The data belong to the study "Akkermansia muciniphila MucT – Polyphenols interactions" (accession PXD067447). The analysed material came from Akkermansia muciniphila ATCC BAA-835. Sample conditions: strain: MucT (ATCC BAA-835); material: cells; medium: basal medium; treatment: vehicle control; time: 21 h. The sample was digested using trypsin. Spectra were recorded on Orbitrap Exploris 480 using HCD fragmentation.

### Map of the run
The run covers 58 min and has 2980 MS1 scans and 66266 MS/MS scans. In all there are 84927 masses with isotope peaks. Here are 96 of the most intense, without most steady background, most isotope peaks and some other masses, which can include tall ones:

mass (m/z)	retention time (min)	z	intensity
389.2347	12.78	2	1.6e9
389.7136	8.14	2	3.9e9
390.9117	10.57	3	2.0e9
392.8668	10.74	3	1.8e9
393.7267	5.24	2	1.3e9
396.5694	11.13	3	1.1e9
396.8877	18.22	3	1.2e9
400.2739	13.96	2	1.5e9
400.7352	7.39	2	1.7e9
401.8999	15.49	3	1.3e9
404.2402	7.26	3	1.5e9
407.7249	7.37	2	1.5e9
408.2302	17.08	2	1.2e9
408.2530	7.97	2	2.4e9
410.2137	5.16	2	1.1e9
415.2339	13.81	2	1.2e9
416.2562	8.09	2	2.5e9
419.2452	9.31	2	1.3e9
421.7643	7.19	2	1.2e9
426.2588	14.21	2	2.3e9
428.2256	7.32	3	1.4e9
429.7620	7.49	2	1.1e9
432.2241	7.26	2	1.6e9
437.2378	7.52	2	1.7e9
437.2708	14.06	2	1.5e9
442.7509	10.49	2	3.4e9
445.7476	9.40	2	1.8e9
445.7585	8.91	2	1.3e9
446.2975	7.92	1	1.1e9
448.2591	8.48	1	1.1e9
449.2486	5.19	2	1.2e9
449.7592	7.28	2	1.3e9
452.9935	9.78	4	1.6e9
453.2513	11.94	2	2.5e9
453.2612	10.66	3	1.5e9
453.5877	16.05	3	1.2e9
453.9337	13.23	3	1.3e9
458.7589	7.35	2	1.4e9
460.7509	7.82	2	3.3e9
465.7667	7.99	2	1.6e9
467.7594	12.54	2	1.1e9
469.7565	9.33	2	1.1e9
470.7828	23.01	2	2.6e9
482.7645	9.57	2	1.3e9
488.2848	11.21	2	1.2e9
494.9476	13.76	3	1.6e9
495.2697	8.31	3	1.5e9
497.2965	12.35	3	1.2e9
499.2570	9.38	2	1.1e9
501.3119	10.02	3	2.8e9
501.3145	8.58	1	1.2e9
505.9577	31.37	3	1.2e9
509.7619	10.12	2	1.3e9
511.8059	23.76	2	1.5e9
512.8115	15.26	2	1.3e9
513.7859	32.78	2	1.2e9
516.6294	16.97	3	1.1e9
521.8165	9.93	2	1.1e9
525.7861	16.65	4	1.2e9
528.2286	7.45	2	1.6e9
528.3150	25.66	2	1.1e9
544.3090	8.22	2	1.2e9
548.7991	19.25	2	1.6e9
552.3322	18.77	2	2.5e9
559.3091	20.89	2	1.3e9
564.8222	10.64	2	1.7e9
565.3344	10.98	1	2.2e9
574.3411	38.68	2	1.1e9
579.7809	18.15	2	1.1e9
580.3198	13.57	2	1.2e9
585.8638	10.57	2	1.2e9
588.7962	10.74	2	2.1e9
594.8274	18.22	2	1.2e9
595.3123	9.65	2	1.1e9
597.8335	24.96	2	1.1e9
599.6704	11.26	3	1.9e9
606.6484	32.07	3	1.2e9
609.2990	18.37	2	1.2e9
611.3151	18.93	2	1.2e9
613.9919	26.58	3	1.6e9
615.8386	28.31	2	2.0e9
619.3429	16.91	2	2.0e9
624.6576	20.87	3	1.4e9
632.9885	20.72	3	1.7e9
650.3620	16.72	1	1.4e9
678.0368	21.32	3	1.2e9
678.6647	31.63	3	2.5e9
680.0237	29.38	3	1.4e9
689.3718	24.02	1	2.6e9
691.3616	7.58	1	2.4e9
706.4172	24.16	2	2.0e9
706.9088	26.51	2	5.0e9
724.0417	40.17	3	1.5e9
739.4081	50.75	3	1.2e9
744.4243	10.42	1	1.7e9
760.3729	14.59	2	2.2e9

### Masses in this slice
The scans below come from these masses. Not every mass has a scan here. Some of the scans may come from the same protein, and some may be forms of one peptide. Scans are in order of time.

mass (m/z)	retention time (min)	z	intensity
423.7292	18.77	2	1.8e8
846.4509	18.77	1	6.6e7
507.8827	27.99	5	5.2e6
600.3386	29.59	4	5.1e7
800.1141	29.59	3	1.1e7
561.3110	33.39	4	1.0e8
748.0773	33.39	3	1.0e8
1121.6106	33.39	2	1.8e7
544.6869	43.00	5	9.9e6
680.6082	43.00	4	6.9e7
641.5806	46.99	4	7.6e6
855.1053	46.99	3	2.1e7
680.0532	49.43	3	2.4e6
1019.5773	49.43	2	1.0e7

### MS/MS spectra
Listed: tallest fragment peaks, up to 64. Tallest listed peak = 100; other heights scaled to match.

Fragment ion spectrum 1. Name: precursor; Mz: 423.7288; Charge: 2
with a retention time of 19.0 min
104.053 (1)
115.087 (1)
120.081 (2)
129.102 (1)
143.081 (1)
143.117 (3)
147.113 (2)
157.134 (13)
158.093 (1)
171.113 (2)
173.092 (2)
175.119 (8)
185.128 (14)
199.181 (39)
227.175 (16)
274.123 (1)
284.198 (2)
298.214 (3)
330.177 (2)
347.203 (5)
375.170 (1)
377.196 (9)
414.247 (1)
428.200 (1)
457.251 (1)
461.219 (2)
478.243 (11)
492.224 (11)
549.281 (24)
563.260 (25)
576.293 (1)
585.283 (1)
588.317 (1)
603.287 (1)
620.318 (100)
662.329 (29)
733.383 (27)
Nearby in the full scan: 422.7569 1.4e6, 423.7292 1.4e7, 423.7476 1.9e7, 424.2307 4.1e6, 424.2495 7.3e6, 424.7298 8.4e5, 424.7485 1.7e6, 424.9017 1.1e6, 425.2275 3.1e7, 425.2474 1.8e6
Interpretation: LAVADAMR (secure)
Protein: Dihydrolipoamide acetyltransferase component of pyruvate dehydrogenase complex (Amuc_0885, B2UQI3)
Fragment assignments:
104.053 (1) (immonium M)
115.087 (1) (?)
120.081 (2) (?)
129.102 (1) (?)
143.081 (1) (?)
143.117 (3) (?)
147.113 (2) (?)
157.134 (13) (a2)
158.093 (1) (y1-NH3)
171.113 (2) (?)
173.092 (2) (?)
175.119 (8) (y1)
185.128 (14) (b2)
199.181 (39) (?)
227.175 (16) (?)
274.123 (1) (?)
284.198 (2) (b3)
298.214 (3) (?)
330.177 (2) (?)
347.203 (5) (?)
375.170 (1) (?)
377.196 (9) (y3)
414.247 (1) (?)
428.200 (1) (?)
457.251 (1) (?)
461.219 (2) (?)
478.243 (11) (?)
492.224 (11) (y4)
549.281 (24) (?)
563.260 (25) (y5)
576.293 (1) (?)
585.283 (1) (?)
588.317 (1) (?)
603.287 (1) (?)
620.318 (100) (?)
662.329 (29) (y6)
733.383 (27) (?)
Another precursor seems to contribute: LLAAMTAR [z=2] - b2 (227.175), b3 (298.214), y3 (347.203), y4 (478.243), y5 (549.281), y6 (620.318)

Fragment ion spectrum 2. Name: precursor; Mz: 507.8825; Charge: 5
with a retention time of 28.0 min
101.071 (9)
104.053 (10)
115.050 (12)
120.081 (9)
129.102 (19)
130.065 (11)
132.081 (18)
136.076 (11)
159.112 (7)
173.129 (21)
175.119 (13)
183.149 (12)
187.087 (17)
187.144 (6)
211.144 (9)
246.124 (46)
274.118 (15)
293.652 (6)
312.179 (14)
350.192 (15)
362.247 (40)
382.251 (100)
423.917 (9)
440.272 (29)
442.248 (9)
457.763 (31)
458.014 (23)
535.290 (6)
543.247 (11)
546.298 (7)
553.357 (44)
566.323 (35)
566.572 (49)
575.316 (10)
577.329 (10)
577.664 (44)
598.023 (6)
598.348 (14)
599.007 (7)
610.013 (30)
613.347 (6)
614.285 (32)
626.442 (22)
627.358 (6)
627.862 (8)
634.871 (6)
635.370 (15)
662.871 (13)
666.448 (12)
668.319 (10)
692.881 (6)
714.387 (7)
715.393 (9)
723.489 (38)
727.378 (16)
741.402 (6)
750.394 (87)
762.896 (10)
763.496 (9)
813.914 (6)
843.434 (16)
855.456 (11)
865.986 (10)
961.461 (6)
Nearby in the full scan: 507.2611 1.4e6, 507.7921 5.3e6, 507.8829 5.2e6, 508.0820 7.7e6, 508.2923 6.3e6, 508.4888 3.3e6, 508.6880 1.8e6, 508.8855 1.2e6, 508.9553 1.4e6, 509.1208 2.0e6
Interpretation: SWTRPLASAGRPVFMDPLIKHR (probable)
Protein: Dihydrolipoamide acetyltransferase component of pyruvate dehydrogenase complex (Amuc_0885, B2UQI3)
Fragment assignments:
101.071 (9) (?)
104.053 (10) (immonium M)
115.050 (12) (?)
120.081 (9) (immonium F)
129.102 (19) (?)
130.065 (11) (?)
132.081 (18) (?)
136.076 (11) (?)
159.112 (7) (?)
173.129 (21) (?)
175.119 (13) (y1)
183.149 (12) (?)
187.087 (17) (?)
187.144 (6) (?)
211.144 (9) (?)
246.124 (46) (a2)
274.118 (15) (b2)
293.652 (6) (?)
312.179 (14) (y2)
350.192 (15) (?)
362.247 (40) (?)
382.251 (100) (y6^2)
423.917 (9) (?)
440.272 (29) (y3)
442.248 (9) (?)
457.763 (31) (?)
458.014 (23) (?)
535.290 (6) (?)
543.247 (11) (?)
546.298 (7) (?)
553.357 (44) (y4)
566.323 (35) (?)
566.572 (49) (?)
575.316 (10) (y15^3)
577.329 (10) (?)
577.664 (44) (?)
598.023 (6) (?)
598.348 (14) (?)
599.007 (7) (y16^3)
610.013 (30) (?)
613.347 (6) (?)
614.285 (32) (?)
626.442 (22) (?)
627.358 (6) (?)
627.862 (8) (?)
634.871 (6) (?)
635.370 (15) (?)
662.871 (13) (?)
666.448 (12) (y5)
668.319 (10) (?)
692.881 (6) (?)
714.387 (7) (?)
715.393 (9) (?)
723.489 (38) (?)
727.378 (16) (?)
741.402 (6) (b6)
750.394 (87) (?)
762.896 (10) (?)
763.496 (9) (y6)
813.914 (6) (?)
843.434 (16) (?)
855.456 (11) (?)
865.986 (10) (?)
961.461 (6) (?)

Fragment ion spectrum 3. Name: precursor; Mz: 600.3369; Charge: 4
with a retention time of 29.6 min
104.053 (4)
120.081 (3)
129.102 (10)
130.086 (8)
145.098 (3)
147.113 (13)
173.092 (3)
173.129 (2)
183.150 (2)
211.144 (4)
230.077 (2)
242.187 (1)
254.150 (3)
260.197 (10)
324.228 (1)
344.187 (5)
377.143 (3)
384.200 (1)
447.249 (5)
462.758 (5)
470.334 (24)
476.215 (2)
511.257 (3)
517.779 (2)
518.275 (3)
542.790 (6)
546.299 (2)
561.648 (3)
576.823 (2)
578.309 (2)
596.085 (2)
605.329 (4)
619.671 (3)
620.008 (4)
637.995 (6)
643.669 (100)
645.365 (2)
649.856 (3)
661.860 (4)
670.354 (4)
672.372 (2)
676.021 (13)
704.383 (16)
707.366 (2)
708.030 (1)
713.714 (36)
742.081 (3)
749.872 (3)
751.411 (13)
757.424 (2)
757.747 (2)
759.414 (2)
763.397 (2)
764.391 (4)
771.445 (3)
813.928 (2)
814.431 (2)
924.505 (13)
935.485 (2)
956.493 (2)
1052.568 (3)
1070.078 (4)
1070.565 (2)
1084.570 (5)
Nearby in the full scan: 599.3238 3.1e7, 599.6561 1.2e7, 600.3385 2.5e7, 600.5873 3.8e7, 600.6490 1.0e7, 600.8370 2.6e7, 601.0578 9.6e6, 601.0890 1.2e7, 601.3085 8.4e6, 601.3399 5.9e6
Interpretation: RSWTRPLASAGRPVFMDPLIK (secure)
Protein: Dihydrolipoamide acetyltransferase component of pyruvate dehydrogenase complex (Amuc_0885, B2UQI3)
Fragment assignments:
104.053 (4) (immonium M)
120.081 (3) (immonium F)
129.102 (10) (y1-H2O)
130.086 (8) (y1-NH3)
145.098 (3) (?)
147.113 (13) (y1)
173.092 (3) (?)
173.129 (2) (?)
183.150 (2) (int PL-CO)
211.144 (4) (int PL)
230.077 (2) (?)
242.187 (1) (y2-H2O)
254.150 (3) (?)
260.197 (10) (y2)
324.228 (1) (int PLI)
344.187 (5) (b5^2)
377.143 (3) (?)
384.200 (1) (b6-NH3^2)
447.249 (5) (b12^3)
462.758 (5) (?)
470.334 (24) (y4)
476.215 (2) (?)
511.257 (3) (?)
517.779 (2) (?)
518.275 (3) (?)
542.790 (6) (?)
546.299 (2) (?)
561.648 (3) (b15^3)
576.823 (2) (?)
578.309 (2) (?)
596.085 (2) (p-NH3^4)
605.329 (4) (b16^3)
619.671 (3) (?)
620.008 (4) (?)
637.995 (6) (?)
643.669 (100) (b17^3)
645.365 (2) (?)
649.856 (3) (?)
661.860 (4) (b12-NH3^2)
670.354 (4) (?)
672.372 (2) (y12^2)
676.021 (13) (b18^3)
704.383 (16) (?)
707.366 (2) (?)
708.030 (1) (?)
713.714 (36) (b19^3)
742.081 (3) (?)
749.872 (3) (?)
751.411 (13) (y14^2)
757.424 (2) (?)
757.747 (2) (?)
759.414 (2) (?)
763.397 (2) (?)
764.391 (4) (?)
771.445 (3) (?)
813.928 (2) (?)
814.431 (2) (?)
924.505 (13) (?)
935.485 (2) (?)
956.493 (2) (b17-NH3^2)
1052.568 (3) (?)
1070.078 (4) (b19^2)
1070.565 (2) (?)
1084.570 (5) (?)
Another precursor seems to contribute: MKIALDVMGGDNAPDINVDGAKR [z=4] - y5 (546.299), y6 (645.365), y7 (759.414), b7 (771.445), y10 (1084.570)

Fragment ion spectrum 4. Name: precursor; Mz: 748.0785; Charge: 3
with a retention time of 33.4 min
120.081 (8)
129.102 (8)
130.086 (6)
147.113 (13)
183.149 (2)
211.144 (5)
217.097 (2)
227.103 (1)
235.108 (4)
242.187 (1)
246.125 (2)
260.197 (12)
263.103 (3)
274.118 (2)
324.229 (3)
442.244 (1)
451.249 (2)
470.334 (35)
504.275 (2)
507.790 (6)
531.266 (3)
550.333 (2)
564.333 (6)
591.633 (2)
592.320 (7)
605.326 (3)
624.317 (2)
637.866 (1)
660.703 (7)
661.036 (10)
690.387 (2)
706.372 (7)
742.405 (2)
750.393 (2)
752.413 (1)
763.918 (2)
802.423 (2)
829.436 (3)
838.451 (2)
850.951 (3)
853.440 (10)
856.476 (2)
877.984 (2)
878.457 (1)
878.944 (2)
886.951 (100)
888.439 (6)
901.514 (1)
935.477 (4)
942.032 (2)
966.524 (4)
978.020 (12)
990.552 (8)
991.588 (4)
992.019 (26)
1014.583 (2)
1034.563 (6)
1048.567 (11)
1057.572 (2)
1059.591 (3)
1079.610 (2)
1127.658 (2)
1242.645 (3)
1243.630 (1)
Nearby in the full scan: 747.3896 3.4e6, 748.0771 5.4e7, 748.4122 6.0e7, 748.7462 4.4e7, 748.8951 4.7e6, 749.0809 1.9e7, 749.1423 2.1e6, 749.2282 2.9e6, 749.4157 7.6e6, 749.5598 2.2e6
Against scan 3, the neutral mass is about 156.10 Da lighter. Recurring here: scan 3's y1, y2 and y4. Moved by the same mass, divided by the ion's charge: scan 3's b19^2 to 992.019 (b18^2 here).
Interpretation: SWTRPLASAGRPVFMDPLIK (secure)
Protein: Dihydrolipoamide acetyltransferase component of pyruvate dehydrogenase complex (Amuc_0885, B2UQI3)
Fragment assignments:
120.081 (8) (immonium F)
129.102 (8) (y1-H2O)
130.086 (6) (y1-NH3)
147.113 (13) (y1)
183.149 (2) (int PL-CO)
211.144 (5) (int PL)
217.097 (2) (?)
227.103 (1) (?)
235.108 (4) (?)
242.187 (1) (y2-H2O)
246.125 (2) (a2)
260.197 (12) (y2)
263.103 (3) (?)
274.118 (2) (b2)
324.229 (3) (int PLI)
442.244 (1) (?)
451.249 (2) (?)
470.334 (35) (y4)
504.275 (2) (?)
507.790 (6) (?)
531.266 (3) (b4)
550.333 (2) (?)
564.333 (6) (?)
591.633 (2) (?)
592.320 (7) (b11^2)
605.326 (3) (?)
624.317 (2) (?)
637.866 (1) (?)
660.703 (7) (?)
661.036 (10) (?)
690.387 (2) (b13^2)
706.372 (7) (?)
742.405 (2) (p-NH3^3)
750.393 (2) (?)
752.413 (1) (?)
763.918 (2) (b14^2)
802.423 (2) (?)
829.436 (3) (b15^2)
838.451 (2) (?)
850.951 (3) (?)
853.440 (10) (?)
856.476 (2) (y16^2)
877.984 (2) (?)
878.457 (1) (?)
878.944 (2) (?)
886.951 (100) (b16^2)
888.439 (6) (?)
901.514 (1) (?)
935.477 (4) (b17^2)
942.032 (2) (?)
966.524 (4) (?)
978.020 (12) (?)
990.552 (8) (?)
991.588 (4) (?)
992.019 (26) (b18^2)
1014.583 (2) (?)
1034.563 (6) (?)
1048.567 (11) (b19^2)
1057.572 (2) (?)
1059.591 (3) (y9)
1079.610 (2) (?)
1127.658 (2) (?)
1242.645 (3) (?)
1243.630 (1) (?)
Another precursor seems to contribute: FDPESFRGKVLIFTTAQSAK [z=3] - b2 (263.103), y5 (504.275), y6 (605.326), y7 (706.372), y8 (853.440), y9 (966.524), y10 (1079.610)

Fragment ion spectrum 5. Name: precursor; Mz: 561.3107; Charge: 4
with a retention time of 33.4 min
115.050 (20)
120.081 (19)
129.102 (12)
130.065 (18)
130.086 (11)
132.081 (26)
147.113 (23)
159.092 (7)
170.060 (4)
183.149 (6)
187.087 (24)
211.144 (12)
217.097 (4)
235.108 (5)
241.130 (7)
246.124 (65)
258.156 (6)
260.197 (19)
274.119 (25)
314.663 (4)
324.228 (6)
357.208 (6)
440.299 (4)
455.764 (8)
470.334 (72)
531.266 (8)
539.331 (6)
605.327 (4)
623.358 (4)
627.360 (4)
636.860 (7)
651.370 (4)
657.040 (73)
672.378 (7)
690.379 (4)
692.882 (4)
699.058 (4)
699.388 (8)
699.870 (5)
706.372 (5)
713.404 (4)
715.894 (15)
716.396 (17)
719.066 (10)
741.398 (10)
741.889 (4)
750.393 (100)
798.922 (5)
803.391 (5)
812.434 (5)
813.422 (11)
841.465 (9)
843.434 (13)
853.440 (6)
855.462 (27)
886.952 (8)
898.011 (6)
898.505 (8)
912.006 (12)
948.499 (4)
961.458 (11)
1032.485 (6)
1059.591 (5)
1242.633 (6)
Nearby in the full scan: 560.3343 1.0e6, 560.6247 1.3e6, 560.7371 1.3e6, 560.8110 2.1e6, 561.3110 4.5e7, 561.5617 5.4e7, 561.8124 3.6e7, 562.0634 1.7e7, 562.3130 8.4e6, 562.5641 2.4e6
Same neutral mass as scan 4, at another charge and at about the same time. The peaks in common include that scan's b2, b4, b13^2, b16^2, y1, y2, y4 and y9.
Interpretation: SWTRPLASAGRPVFMDPLIK (secure)
Protein: Dihydrolipoamide acetyltransferase component of pyruvate dehydrogenase complex (Amuc_0885, B2UQI3)
Fragment assignments:
115.050 (20) (?)
120.081 (19) (immonium F)
129.102 (12) (y1-H2O)
130.065 (18) (?)
130.086 (11) (y1-NH3)
132.081 (26) (?)
147.113 (23) (y1)
159.092 (7) (immonium W)
170.060 (4) (?)
183.149 (6) (int PL-CO)
187.087 (24) (?)
211.144 (12) (int PL)
217.097 (4) (?)
235.108 (5) (?)
241.130 (7) (?)
246.124 (65) (a2)
258.156 (6) (int TR)
260.197 (19) (y2)
274.119 (25) (b2)
314.663 (4) (b5^2)
324.228 (6) (int PLI)
357.208 (6) (?)
440.299 (4) (?)
455.764 (8) (?)
470.334 (72) (y4)
531.266 (8) (b4)
539.331 (6) (?)
605.327 (4) (?)
623.358 (4) (y17^3)
627.360 (4) (?)
636.860 (7) (y11^2)
651.370 (4) (?)
657.040 (73) (y18^3)
672.378 (7) (y12^2)
690.379 (4) (b13^2)
692.882 (4) (?)
699.058 (4) (?)
699.388 (8) (?)
699.870 (5) (?)
706.372 (5) (?)
713.404 (4) (?)
715.894 (15) (y13^2)
716.396 (17) (y6)
719.066 (10) (y19^3)
741.398 (10) (b6)
741.889 (4) (?)
750.393 (100) (?)
798.922 (5) (?)
803.391 (5) (?)
812.434 (5) (b7)
813.422 (11) (?)
841.465 (9) (?)
843.434 (13) (?)
853.440 (6) (?)
855.462 (27) (?)
886.952 (8) (b16^2)
898.011 (6) (?)
898.505 (8) (?)
912.006 (12) (?)
948.499 (4) (?)
961.458 (11) (?)
1032.485 (6) (?)
1059.591 (5) (y9)
1242.633 (6) (?)

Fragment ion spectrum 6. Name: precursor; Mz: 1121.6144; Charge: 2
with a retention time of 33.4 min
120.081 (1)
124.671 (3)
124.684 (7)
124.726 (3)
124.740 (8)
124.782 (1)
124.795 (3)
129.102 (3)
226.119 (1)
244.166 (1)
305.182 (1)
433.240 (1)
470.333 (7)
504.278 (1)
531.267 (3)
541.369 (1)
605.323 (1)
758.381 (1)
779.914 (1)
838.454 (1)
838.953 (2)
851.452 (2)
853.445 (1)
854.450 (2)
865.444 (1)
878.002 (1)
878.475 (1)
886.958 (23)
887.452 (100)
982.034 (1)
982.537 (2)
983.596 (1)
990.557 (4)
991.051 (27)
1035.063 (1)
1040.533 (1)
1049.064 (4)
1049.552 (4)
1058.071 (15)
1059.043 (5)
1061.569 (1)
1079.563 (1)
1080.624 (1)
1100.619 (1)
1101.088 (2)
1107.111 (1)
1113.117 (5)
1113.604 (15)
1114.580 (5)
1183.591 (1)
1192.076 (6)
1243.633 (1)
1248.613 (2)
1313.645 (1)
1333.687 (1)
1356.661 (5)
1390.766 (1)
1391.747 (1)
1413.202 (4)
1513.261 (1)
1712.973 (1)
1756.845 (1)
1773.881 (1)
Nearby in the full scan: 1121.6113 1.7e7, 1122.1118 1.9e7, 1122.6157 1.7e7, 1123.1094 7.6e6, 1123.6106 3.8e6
Same neutral mass as scan 5, at another charge and at about the same time. Recurring here: that scan's b4, b16^2 and y4.
Interpretation: SWTRPLASAGRPVFMDPLIK (uncertain)
Protein: Dihydrolipoamide acetyltransferase component of pyruvate dehydrogenase complex (Amuc_0885, B2UQI3), if the peptide is right
Fragment assignments:
120.081 (1) (immonium F)
124.671 (3) (?)
124.684 (7) (?)
124.726 (3) (?)
124.740 (8) (?)
124.782 (1) (?)
124.795 (3) (?)
129.102 (3) (y1-H2O)
226.119 (1) (?)
244.166 (1) (?)
305.182 (1) (?)
433.240 (1) (?)
470.333 (7) (y4)
504.278 (1) (?)
531.267 (3) (b4)
541.369 (1) (?)
605.323 (1) (?)
758.381 (1) (?)
779.914 (1) (?)
838.454 (1) (?)
838.953 (2) (?)
851.452 (2) (?)
853.445 (1) (?)
854.450 (2) (?)
865.444 (1) (?)
878.002 (1) (?)
878.475 (1) (?)
886.958 (23) (b16^2)
887.452 (100) (?)
982.034 (1) (?)
982.537 (2) (?)
983.596 (1) (?)
990.557 (4) (?)
991.051 (27) (?)
1035.063 (1) (?)
1040.533 (1) (?)
1049.064 (4) (?)
1049.552 (4) (?)
1058.071 (15) (?)
1059.043 (5) (?)
1061.569 (1) (?)
1079.563 (1) (?)
1080.624 (1) (?)
1100.619 (1) (?)
1101.088 (2) (?)
1107.111 (1) (?)
1113.117 (5) (p-NH3^2)
1113.604 (15) (?)
1114.580 (5) (?)
1183.591 (1) (?)
1192.076 (6) (?)
1243.633 (1) (?)
1248.613 (2) (?)
1313.645 (1) (?)
1333.687 (1) (?)
1356.661 (5) (?)
1390.766 (1) (?)
1391.747 (1) (?)
1413.202 (4) (?)
1513.261 (1) (?)
1712.973 (1) (?)
1756.845 (1) (?)
1773.881 (1) (?)

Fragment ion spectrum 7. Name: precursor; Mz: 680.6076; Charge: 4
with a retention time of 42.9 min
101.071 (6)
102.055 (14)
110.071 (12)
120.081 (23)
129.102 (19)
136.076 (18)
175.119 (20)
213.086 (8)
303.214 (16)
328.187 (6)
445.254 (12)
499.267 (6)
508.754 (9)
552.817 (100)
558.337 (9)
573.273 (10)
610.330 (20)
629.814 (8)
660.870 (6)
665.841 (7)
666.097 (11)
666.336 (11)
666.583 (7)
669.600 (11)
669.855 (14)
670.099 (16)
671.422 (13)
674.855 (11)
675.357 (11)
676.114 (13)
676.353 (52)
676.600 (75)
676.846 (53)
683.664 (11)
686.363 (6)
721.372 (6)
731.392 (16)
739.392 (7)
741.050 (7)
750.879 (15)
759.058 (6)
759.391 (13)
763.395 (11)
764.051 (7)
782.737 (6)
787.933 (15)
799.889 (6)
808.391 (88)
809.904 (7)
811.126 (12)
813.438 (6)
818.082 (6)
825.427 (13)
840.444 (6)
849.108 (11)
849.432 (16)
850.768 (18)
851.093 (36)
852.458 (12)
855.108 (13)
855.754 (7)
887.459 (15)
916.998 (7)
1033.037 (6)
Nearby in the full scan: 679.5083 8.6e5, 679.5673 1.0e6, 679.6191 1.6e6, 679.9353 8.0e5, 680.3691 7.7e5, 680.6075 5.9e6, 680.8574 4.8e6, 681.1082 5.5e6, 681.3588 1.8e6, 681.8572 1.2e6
Interpretation: RVNERTMEELLEDYNRLIAQAR (secure)
Protein: Dihydrolipoamide acetyltransferase component of pyruvate dehydrogenase complex (Amuc_0885, B2UQI3)
Fragment assignments:
101.071 (6) (immonium Q)
102.055 (14) (immonium E)
110.071 (12) (?)
120.081 (23) (b2-NH3^2)
129.102 (19) (?)
136.076 (18) (immonium Y)
175.119 (20) (y1)
213.086 (8) (?)
303.214 (16) (?)
328.187 (6) (b5^2)
445.254 (12) (y4)
499.267 (6) (b4)
508.754 (9) (b8^2)
552.817 (100) (y9^2)
558.337 (9) (y5)
573.273 (10) (b9^2)
610.330 (20) (y10^2)
629.814 (8) (b10^2)
660.870 (6) (?)
665.841 (7) (y11-H2O^2)
666.097 (11) (?)
666.336 (11) (y11-NH3^2)
666.583 (7) (?)
669.600 (11) (?)
669.855 (14) (?)
670.099 (16) (?)
671.422 (13) (y6)
674.855 (11) (y11^2)
675.357 (11) (y11^2 isotope)
676.114 (13) (p-H2O^4)
676.353 (52) (p-NH3^4)
676.600 (75) (p-NH3^4 isotope)
676.846 (53) (p-NH3^4 2nd isotope)
683.664 (11) (b16^3)
686.363 (6) (b11^2)
721.372 (6) (b17^3)
731.392 (16) (y12^2)
739.392 (7) (b6-NH3)
741.050 (7) (y18^3)
750.879 (15) (b12^2)
759.058 (6) (b18^3)
759.391 (13) (b18^3 isotope)
763.395 (11) (?)
764.051 (7) (?)
782.737 (6) (b19^3)
787.933 (15) (y13^2)
799.889 (6) (b13-NH3^2)
808.391 (88) (b13^2)
809.904 (7) (?)
811.126 (12) (?)
813.438 (6) (?)
818.082 (6) (?)
825.427 (13) (b20^3)
840.444 (6) (?)
849.108 (11) (b21^3)
849.432 (16) (?)
850.768 (18) (?)
851.093 (36) (?)
852.458 (12) (y14^2)
855.108 (13) (y21^3)
855.754 (7) (?)
887.459 (15) (b7)
916.998 (7) (?)
1033.037 (6) (y17^2)

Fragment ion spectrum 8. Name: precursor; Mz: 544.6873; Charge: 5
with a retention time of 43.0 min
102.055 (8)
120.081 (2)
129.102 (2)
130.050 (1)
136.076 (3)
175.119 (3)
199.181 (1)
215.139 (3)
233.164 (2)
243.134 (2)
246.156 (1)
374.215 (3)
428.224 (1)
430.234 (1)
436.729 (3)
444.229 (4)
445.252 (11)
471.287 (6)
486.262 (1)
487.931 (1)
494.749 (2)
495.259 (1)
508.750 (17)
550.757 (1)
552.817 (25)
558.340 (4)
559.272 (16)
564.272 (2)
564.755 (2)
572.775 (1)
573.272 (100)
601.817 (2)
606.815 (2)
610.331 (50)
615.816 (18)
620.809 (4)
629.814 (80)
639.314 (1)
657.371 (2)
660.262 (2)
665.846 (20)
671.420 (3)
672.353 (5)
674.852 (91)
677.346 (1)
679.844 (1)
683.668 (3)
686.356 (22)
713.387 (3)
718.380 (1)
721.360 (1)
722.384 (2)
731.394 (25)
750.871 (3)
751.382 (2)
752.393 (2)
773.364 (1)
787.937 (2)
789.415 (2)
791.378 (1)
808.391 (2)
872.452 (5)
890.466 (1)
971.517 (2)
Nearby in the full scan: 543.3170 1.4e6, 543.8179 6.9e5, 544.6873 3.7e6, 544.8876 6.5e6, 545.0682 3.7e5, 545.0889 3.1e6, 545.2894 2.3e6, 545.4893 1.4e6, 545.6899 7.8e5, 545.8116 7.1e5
Same neutral mass as scan 7, in a different charge state and at about the same time. Shared peaks include scan 7's y4, y5, y6, y9^2, y10^2, y11^2, y12^2 and y13^2.
Interpretation: RVNERTMEELLEDYNRLIAQAR (secure)
Protein: Dihydrolipoamide acetyltransferase component of pyruvate dehydrogenase complex (Amuc_0885, B2UQI3)
Fragment assignments:
102.055 (8) (immonium E)
120.081 (2) (b2-NH3^2)
129.102 (2) (?)
130.050 (1) (?)
136.076 (3) (immonium Y)
175.119 (3) (y1)
199.181 (1) (?)
215.139 (3) (int EL-CO)
233.164 (2) (?)
243.134 (2) (int EL)
246.156 (1) (y2)
374.215 (3) (y3)
428.224 (1) (y4-NH3)
430.234 (1) (?)
436.729 (3) (?)
444.229 (4) (b7^2)
445.252 (11) (y4)
471.287 (6) (y8^2)
486.262 (1) (?)
487.931 (1) (y12^3)
494.749 (2) (?)
495.259 (1) (?)
508.750 (17) (b8^2)
550.757 (1) (?)
552.817 (25) (y9^2)
558.340 (4) (y5)
559.272 (16) (?)
564.272 (2) (b9-H2O^2)
564.755 (2) (b9-NH3^2)
572.775 (1) (?)
573.272 (100) (b9^2)
601.817 (2) (y10-NH3^2)
606.815 (2) (?)
610.331 (50) (y10^2)
615.816 (18) (?)
620.809 (4) (b10-H2O^2)
629.814 (80) (b10^2)
639.314 (1) (?)
657.371 (2) (?)
660.262 (2) (?)
665.846 (20) (y11-H2O^2)
671.420 (3) (y6)
672.353 (5) (?)
674.852 (91) (y11^2)
677.346 (1) (b11-H2O^2)
679.844 (1) (?)
683.668 (3) (b16^3)
686.356 (22) (b11^2)
713.387 (3) (?)
718.380 (1) (?)
721.360 (1) (b17^3)
722.384 (2) (y12-H2O^2)
731.394 (25) (y12^2)
750.871 (3) (b12^2)
751.382 (2) (?)
752.393 (2) (?)
773.364 (1) (?)
787.937 (2) (y13^2)
789.415 (2) (?)
791.378 (1) (?)
808.391 (2) (b13^2)
872.452 (5) (?)
890.466 (1) (?)
971.517 (2) (?)

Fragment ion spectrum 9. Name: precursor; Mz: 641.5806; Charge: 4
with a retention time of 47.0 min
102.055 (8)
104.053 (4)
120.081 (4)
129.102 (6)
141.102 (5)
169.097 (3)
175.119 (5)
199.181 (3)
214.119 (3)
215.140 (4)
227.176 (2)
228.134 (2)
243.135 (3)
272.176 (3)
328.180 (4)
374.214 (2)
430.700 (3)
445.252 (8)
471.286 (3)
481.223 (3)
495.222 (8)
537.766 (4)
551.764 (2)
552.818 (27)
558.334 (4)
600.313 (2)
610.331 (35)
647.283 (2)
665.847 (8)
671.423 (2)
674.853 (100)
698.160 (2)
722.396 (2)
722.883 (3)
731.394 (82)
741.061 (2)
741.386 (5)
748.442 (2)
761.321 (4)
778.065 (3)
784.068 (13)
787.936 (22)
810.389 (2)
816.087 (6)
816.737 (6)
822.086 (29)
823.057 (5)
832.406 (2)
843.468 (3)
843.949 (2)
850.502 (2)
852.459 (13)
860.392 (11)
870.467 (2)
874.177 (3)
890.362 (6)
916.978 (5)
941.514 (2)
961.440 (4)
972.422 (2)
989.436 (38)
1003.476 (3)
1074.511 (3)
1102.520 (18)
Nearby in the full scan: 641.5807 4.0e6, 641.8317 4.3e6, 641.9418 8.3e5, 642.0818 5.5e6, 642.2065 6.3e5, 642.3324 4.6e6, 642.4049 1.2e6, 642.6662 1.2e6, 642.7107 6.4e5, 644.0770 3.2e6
Relative to scan 8, this peptide measures about 156.11 Da lighter. Recurring here: scan 8's y5, y6, y8^2, y9^2, y10^2, y11^2, y12^2 and y13^2. Moved by the same mass, divided by the ion's charge: scan 8's b8^2 to 430.700 (b7^2 here), b9^2 to 495.222 (b8^2 here), b10^2 to 551.764 (b9^2 here).
Interpretation: VNERTMEELLEDYNRLIAQAR (secure)
Protein: Dihydrolipoamide acetyltransferase component of pyruvate dehydrogenase complex (Amuc_0885, B2UQI3)
Fragment assignments:
102.055 (8) (immonium E)
104.053 (4) (immonium M)
120.081 (4) (?)
129.102 (6) (?)
141.102 (5) (?)
169.097 (3) (?)
175.119 (5) (y1)
199.181 (3) (int LL-CO)
214.119 (3) (b2)
215.140 (4) (int EL-CO)
227.176 (2) (int LL)
228.134 (2) (?)
243.135 (3) (int EL)
272.176 (3) (?)
328.180 (4) (?)
374.214 (2) (y3)
430.700 (3) (b7^2)
445.252 (8) (y4)
471.286 (3) (y8^2)
481.223 (3) (?)
495.222 (8) (b8^2)
537.766 (4) (?)
551.764 (2) (b9^2)
552.818 (27) (y9^2)
558.334 (4) (y5)
600.313 (2) (b5)
610.331 (35) (y10^2)
647.283 (2) (?)
665.847 (8) (y11-H2O^2)
671.423 (2) (y6)
674.853 (100) (y11^2)
698.160 (2) (?)
722.396 (2) (y12-H2O^2)
722.883 (3) (y12-NH3^2)
731.394 (82) (y12^2)
741.061 (2) (?)
741.386 (5) (?)
748.442 (2) (?)
761.321 (4) (?)
778.065 (3) (?)
784.068 (13) (y19^3)
787.936 (22) (y13^2)
810.389 (2) (?)
816.087 (6) (?)
816.737 (6) (?)
822.086 (29) (y20^3)
823.057 (5) (?)
832.406 (2) (?)
843.468 (3) (?)
843.949 (2) (y14-NH3^2)
850.502 (2) (?)
852.459 (13) (y14^2)
860.392 (11) (b7)
870.467 (2) (?)
874.177 (3) (?)
890.362 (6) (?)
916.978 (5) (y15^2)
941.514 (2) (?)
961.440 (4) (a8)
972.422 (2) (?)
989.436 (38) (b8)
1003.476 (3) (?)
1074.511 (3) (?)
1102.520 (18) (b9)

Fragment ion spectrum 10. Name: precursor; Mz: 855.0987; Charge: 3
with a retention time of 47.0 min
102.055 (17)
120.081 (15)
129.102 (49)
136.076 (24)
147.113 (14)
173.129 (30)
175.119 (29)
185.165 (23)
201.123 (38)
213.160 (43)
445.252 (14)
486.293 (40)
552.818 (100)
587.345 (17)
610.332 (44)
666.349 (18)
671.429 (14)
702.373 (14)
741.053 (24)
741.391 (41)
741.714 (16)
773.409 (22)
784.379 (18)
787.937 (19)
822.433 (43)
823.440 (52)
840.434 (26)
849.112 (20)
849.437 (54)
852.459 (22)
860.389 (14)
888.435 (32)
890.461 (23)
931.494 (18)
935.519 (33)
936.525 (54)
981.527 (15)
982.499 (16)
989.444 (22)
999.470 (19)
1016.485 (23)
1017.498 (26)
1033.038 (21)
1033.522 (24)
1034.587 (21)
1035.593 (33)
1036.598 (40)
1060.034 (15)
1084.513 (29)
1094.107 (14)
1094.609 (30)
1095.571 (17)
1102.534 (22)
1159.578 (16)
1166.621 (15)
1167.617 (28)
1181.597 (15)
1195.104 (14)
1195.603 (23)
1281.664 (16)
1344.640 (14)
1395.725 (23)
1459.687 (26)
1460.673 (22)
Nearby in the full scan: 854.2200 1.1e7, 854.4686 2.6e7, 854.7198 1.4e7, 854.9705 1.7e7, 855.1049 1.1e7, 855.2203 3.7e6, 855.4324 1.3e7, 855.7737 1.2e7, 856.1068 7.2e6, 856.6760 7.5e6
Same neutral mass as scan 9, at another charge and at about the same time. Shared peaks include that scan's b9, y1, y4, y6, y9^2, y10^2, y13^2 and y14^2.
Interpretation: VNERTMEELLEDYNRLIAQAR (probable)
Protein: Dihydrolipoamide acetyltransferase component of pyruvate dehydrogenase complex (Amuc_0885, B2UQI3)
Fragment assignments:
102.055 (17) (immonium E)
120.081 (15) (?)
129.102 (49) (?)
136.076 (24) (immonium Y)
147.113 (14) (?)
173.129 (30) (?)
175.119 (29) (y1)
185.165 (23) (?)
201.123 (38) (?)
213.160 (43) (?)
445.252 (14) (y4)
486.293 (40) (?)
552.818 (100) (y9^2)
587.345 (17) (?)
610.332 (44) (y10^2)
666.349 (18) (y11-NH3^2)
671.429 (14) (y6)
702.373 (14) (?)
741.053 (24) (y18^3)
741.391 (41) (y18^3 isotope)
741.714 (16) (?)
773.409 (22) (?)
784.379 (18) (?)
787.937 (19) (y13^2)
822.433 (43) (?)
823.440 (52) (?)
840.434 (26) (?)
849.112 (20) (p-H2O^3)
849.437 (54) (p-NH3^3)
852.459 (22) (y14^2)
860.389 (14) (b7)
888.435 (32) (?)
890.461 (23) (?)
931.494 (18) (?)
935.519 (33) (?)
936.525 (54) (?)
981.527 (15) (?)
982.499 (16) (y16^2)
989.444 (22) (b8)
999.470 (19) (?)
1016.485 (23) (?)
1017.498 (26) (?)
1033.038 (21) (y17^2)
1033.522 (24) (?)
1034.587 (21) (?)
1035.593 (33) (?)
1036.598 (40) (?)
1060.034 (15) (b17^2)
1084.513 (29) (b9-H2O)
1094.107 (14) (?)
1094.609 (30) (?)
1095.571 (17) (?)
1102.534 (22) (b9)
1159.578 (16) (b19^2)
1166.621 (15) (?)
1167.617 (28) (?)
1181.597 (15) (?)
1195.104 (14) (b20^2)
1195.603 (23) (b20^2 isotope)
1281.664 (16) (?)
1344.640 (14) (b11)
1395.725 (23) (?)
1459.687 (26) (b12)
1460.673 (22) (?)
Another precursor seems to contribute: VLIPTKLSDVAANTLKTAGYEVIQDADTPLEK [z=4] - y1 (147.113), b2 (213.160), y4 (486.293), y5 (587.345), y6 (702.373), y7 (773.409), y8 (888.435), y9 (1016.485)

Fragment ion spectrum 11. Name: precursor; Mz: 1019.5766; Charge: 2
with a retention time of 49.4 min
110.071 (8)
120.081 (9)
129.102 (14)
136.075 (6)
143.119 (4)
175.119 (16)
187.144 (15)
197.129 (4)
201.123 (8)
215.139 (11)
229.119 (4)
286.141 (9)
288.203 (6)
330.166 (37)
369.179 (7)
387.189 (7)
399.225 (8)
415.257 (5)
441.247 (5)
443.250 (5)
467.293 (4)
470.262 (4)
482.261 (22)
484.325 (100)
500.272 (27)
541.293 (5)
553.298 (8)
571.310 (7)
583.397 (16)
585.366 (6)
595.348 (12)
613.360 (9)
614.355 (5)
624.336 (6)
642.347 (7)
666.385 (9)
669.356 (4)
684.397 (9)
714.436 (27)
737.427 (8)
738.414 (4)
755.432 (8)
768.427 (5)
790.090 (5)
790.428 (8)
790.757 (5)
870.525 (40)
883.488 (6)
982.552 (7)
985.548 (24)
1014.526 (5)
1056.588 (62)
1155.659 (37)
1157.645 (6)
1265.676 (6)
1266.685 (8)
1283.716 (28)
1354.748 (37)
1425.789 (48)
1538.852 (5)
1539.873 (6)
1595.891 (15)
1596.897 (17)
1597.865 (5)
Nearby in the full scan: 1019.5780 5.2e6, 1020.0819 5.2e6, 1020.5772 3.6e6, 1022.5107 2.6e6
Interpretation: TIDIGIAAQVADGVMVPVLR (secure)
Protein: Dihydrolipoamide acetyltransferase component of pyruvate dehydrogenase complex (Amuc_0885, B2UQI3)
Fragment assignments:
110.071 (8) (?)
120.081 (9) (?)
129.102 (14) (?)
136.075 (6) (?)
143.119 (4) (?)
175.119 (16) (y1)
187.144 (15) (a2)
197.129 (4) (b2-H2O)
201.123 (8) (int ID-CO)
215.139 (11) (b2)
229.119 (4) (int ID)
286.141 (9) (int DIG)
288.203 (6) (y2)
330.166 (37) (b3)
369.179 (7) (?)
387.189 (7) (?)
399.225 (8) (int IDIG)
415.257 (5) (a4)
441.247 (5) (?)
443.250 (5) (b4)
467.293 (4) (y4-NH3)
470.262 (4) (?)
482.261 (22) (b5-H2O)
484.325 (100) (y4)
500.272 (27) (b5)
541.293 (5) (?)
553.298 (8) (?)
571.310 (7) (?)
583.397 (16) (y5)
585.366 (6) (?)
595.348 (12) (b6-H2O)
613.360 (9) (b6)
614.355 (5) (?)
624.336 (6) (?)
642.347 (7) (?)
666.385 (9) (b7-H2O)
669.356 (4) (y13-NH3^2)
684.397 (9) (b7)
714.436 (27) (y6)
737.427 (8) (b8-H2O)
738.414 (4) (?)
755.432 (8) (b8)
768.427 (5) (?)
790.090 (5) (?)
790.428 (8) (?)
790.757 (5) (?)
870.525 (40) (y8)
883.488 (6) (b9)
982.552 (7) (b10)
985.548 (24) (y9)
1014.526 (5) (?)
1056.588 (62) (y10)
1155.659 (37) (y11)
1157.645 (6) (?)
1265.676 (6) (?)
1266.685 (8) (y12-NH3)
1283.716 (28) (y12)
1354.748 (37) (y13)
1425.789 (48) (y14)
1538.852 (5) (y15)
1539.873 (6) (?)
1595.891 (15) (y16)
1596.897 (17) (y16 isotope)
1597.865 (5) (?)

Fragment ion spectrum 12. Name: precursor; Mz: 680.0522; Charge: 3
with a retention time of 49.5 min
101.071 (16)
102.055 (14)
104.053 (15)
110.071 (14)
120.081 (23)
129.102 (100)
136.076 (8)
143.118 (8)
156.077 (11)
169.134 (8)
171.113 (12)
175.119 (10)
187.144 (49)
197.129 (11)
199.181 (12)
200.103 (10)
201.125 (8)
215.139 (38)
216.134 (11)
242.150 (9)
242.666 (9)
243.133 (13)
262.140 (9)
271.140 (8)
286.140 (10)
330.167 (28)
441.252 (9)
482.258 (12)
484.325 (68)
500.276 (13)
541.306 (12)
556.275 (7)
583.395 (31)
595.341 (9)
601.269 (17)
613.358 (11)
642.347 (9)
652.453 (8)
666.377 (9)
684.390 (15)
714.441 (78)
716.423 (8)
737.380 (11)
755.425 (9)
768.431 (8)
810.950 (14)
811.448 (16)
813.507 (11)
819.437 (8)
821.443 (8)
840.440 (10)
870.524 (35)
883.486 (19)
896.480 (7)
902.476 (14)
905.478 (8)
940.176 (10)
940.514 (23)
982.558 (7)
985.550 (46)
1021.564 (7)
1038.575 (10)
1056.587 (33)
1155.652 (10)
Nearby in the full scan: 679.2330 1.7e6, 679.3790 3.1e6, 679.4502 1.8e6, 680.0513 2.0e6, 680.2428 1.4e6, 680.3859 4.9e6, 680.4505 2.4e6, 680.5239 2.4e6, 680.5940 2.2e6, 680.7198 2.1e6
Same neutral mass as scan 11, at another charge and at about the same time. The peaks in common include scan 11's y1, y4, y5, y6, y8, y9, y10 and y11.
Interpretation: TIDIGIAAQVADGVMVPVLR (secure)
Protein: Dihydrolipoamide acetyltransferase component of pyruvate dehydrogenase complex (Amuc_0885, B2UQI3)
Fragment assignments:
101.071 (16) (immonium Q)
102.055 (14) (?)
104.053 (15) (immonium M)
110.071 (14) (?)
120.081 (23) (?)
129.102 (100) (?)
136.076 (8) (?)
143.118 (8) (int IG-CO)
156.077 (11) (?)
169.134 (8) (?)
171.113 (12) (int IG)
175.119 (10) (y1)
187.144 (49) (a2)
197.129 (11) (b2-H2O)
199.181 (12) (?)
200.103 (10) (int AQ)
201.125 (8) (?)
215.139 (38) (b2)
216.134 (11) (?)
242.150 (9) (int GIA)
242.666 (9) (y4^2)
243.133 (13) (?)
262.140 (9) (?)
271.140 (8) (int AAQ)
286.140 (10) (int DIG)
330.167 (28) (b3)
441.252 (9) (?)
482.258 (12) (b5-H2O)
484.325 (68) (y4)
500.276 (13) (b5)
541.306 (12) (?)
556.275 (7) (?)
583.395 (31) (y5)
595.341 (9) (b6-H2O)
601.269 (17) (?)
613.358 (11) (b6)
642.347 (9) (?)
652.453 (8) (?)
666.377 (9) (b7-H2O)
684.390 (15) (b7)
714.441 (78) (y6)
716.423 (8) (?)
737.380 (11) (?)
755.425 (9) (b8)
768.431 (8) (?)
810.950 (14) (?)
811.448 (16) (?)
813.507 (11) (y7)
819.437 (8) (?)
821.443 (8) (?)
840.440 (10) (?)
870.524 (35) (y8)
883.486 (19) (b9)
896.480 (7) (?)
902.476 (14) (?)
905.478 (8) (?)
940.176 (10) (?)
940.514 (23) (?)
982.558 (7) (b10)
985.550 (46) (y9)
1021.564 (7) (?)
1038.575 (10) (y10-H2O)
1056.587 (33) (y10)
1155.652 (10) (y11)

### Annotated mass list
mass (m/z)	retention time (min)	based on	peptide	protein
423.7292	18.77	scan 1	LAVADAMR	Dihydrolipoamide acetyltransferase component of pyruvate dehydrogenase complex (B2UQI3)
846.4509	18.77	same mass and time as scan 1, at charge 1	LAVADAMR	Dihydrolipoamide acetyltransferase component of pyruvate dehydrogenase complex (B2UQI3)
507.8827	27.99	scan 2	SWTRPLASAGRPVFMDPLIKHR	Dihydrolipoamide acetyltransferase component of pyruvate dehydrogenase complex (B2UQI3)
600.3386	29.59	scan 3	RSWTRPLASAGRPVFMDPLIK	Dihydrolipoamide acetyltransferase component of pyruvate dehydrogenase complex (B2UQI3)
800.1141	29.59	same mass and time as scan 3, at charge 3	RSWTRPLASAGRPVFMDPLIK	Dihydrolipoamide acetyltransferase component of pyruvate dehydrogenase complex (B2UQI3)
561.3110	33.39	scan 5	SWTRPLASAGRPVFMDPLIK	Dihydrolipoamide acetyltransferase component of pyruvate dehydrogenase complex (B2UQI3)
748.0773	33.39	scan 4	SWTRPLASAGRPVFMDPLIK	Dihydrolipoamide acetyltransferase component of pyruvate dehydrogenase complex (B2UQI3)
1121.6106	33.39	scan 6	SWTRPLASAGRPVFMDPLIK (uncertain)	Dihydrolipoamide acetyltransferase component of pyruvate dehydrogenase complex (B2UQI3), if the peptide is right
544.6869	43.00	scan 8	RVNERTMEELLEDYNRLIAQAR	Dihydrolipoamide acetyltransferase component of pyruvate dehydrogenase complex (B2UQI3)
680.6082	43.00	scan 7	RVNERTMEELLEDYNRLIAQAR	Dihydrolipoamide acetyltransferase component of pyruvate dehydrogenase complex (B2UQI3)
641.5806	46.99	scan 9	VNERTMEELLEDYNRLIAQAR	Dihydrolipoamide acetyltransferase component of pyruvate dehydrogenase complex (B2UQI3)
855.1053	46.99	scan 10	VNERTMEELLEDYNRLIAQAR	Dihydrolipoamide acetyltransferase component of pyruvate dehydrogenase complex (B2UQI3)
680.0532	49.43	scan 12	TIDIGIAAQVADGVMVPVLR	Dihydrolipoamide acetyltransferase component of pyruvate dehydrogenase complex (B2UQI3)
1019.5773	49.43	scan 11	TIDIGIAAQVADGVMVPVLR	Dihydrolipoamide acetyltransferase component of pyruvate dehydrogenase complex (B2UQI3)

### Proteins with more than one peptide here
- Scans 1, 2, 3, 4, 5, 7, 8, 9, 10, 11 and 12: 7 peptides of Dihydrolipoamide acetyltransferase component of pyruvate dehydrogenase complex (Amuc_0885, B2UQI3). These scans cover residues 216-246 and 287-328 of its 424 residues. Scan 6 may belong here too.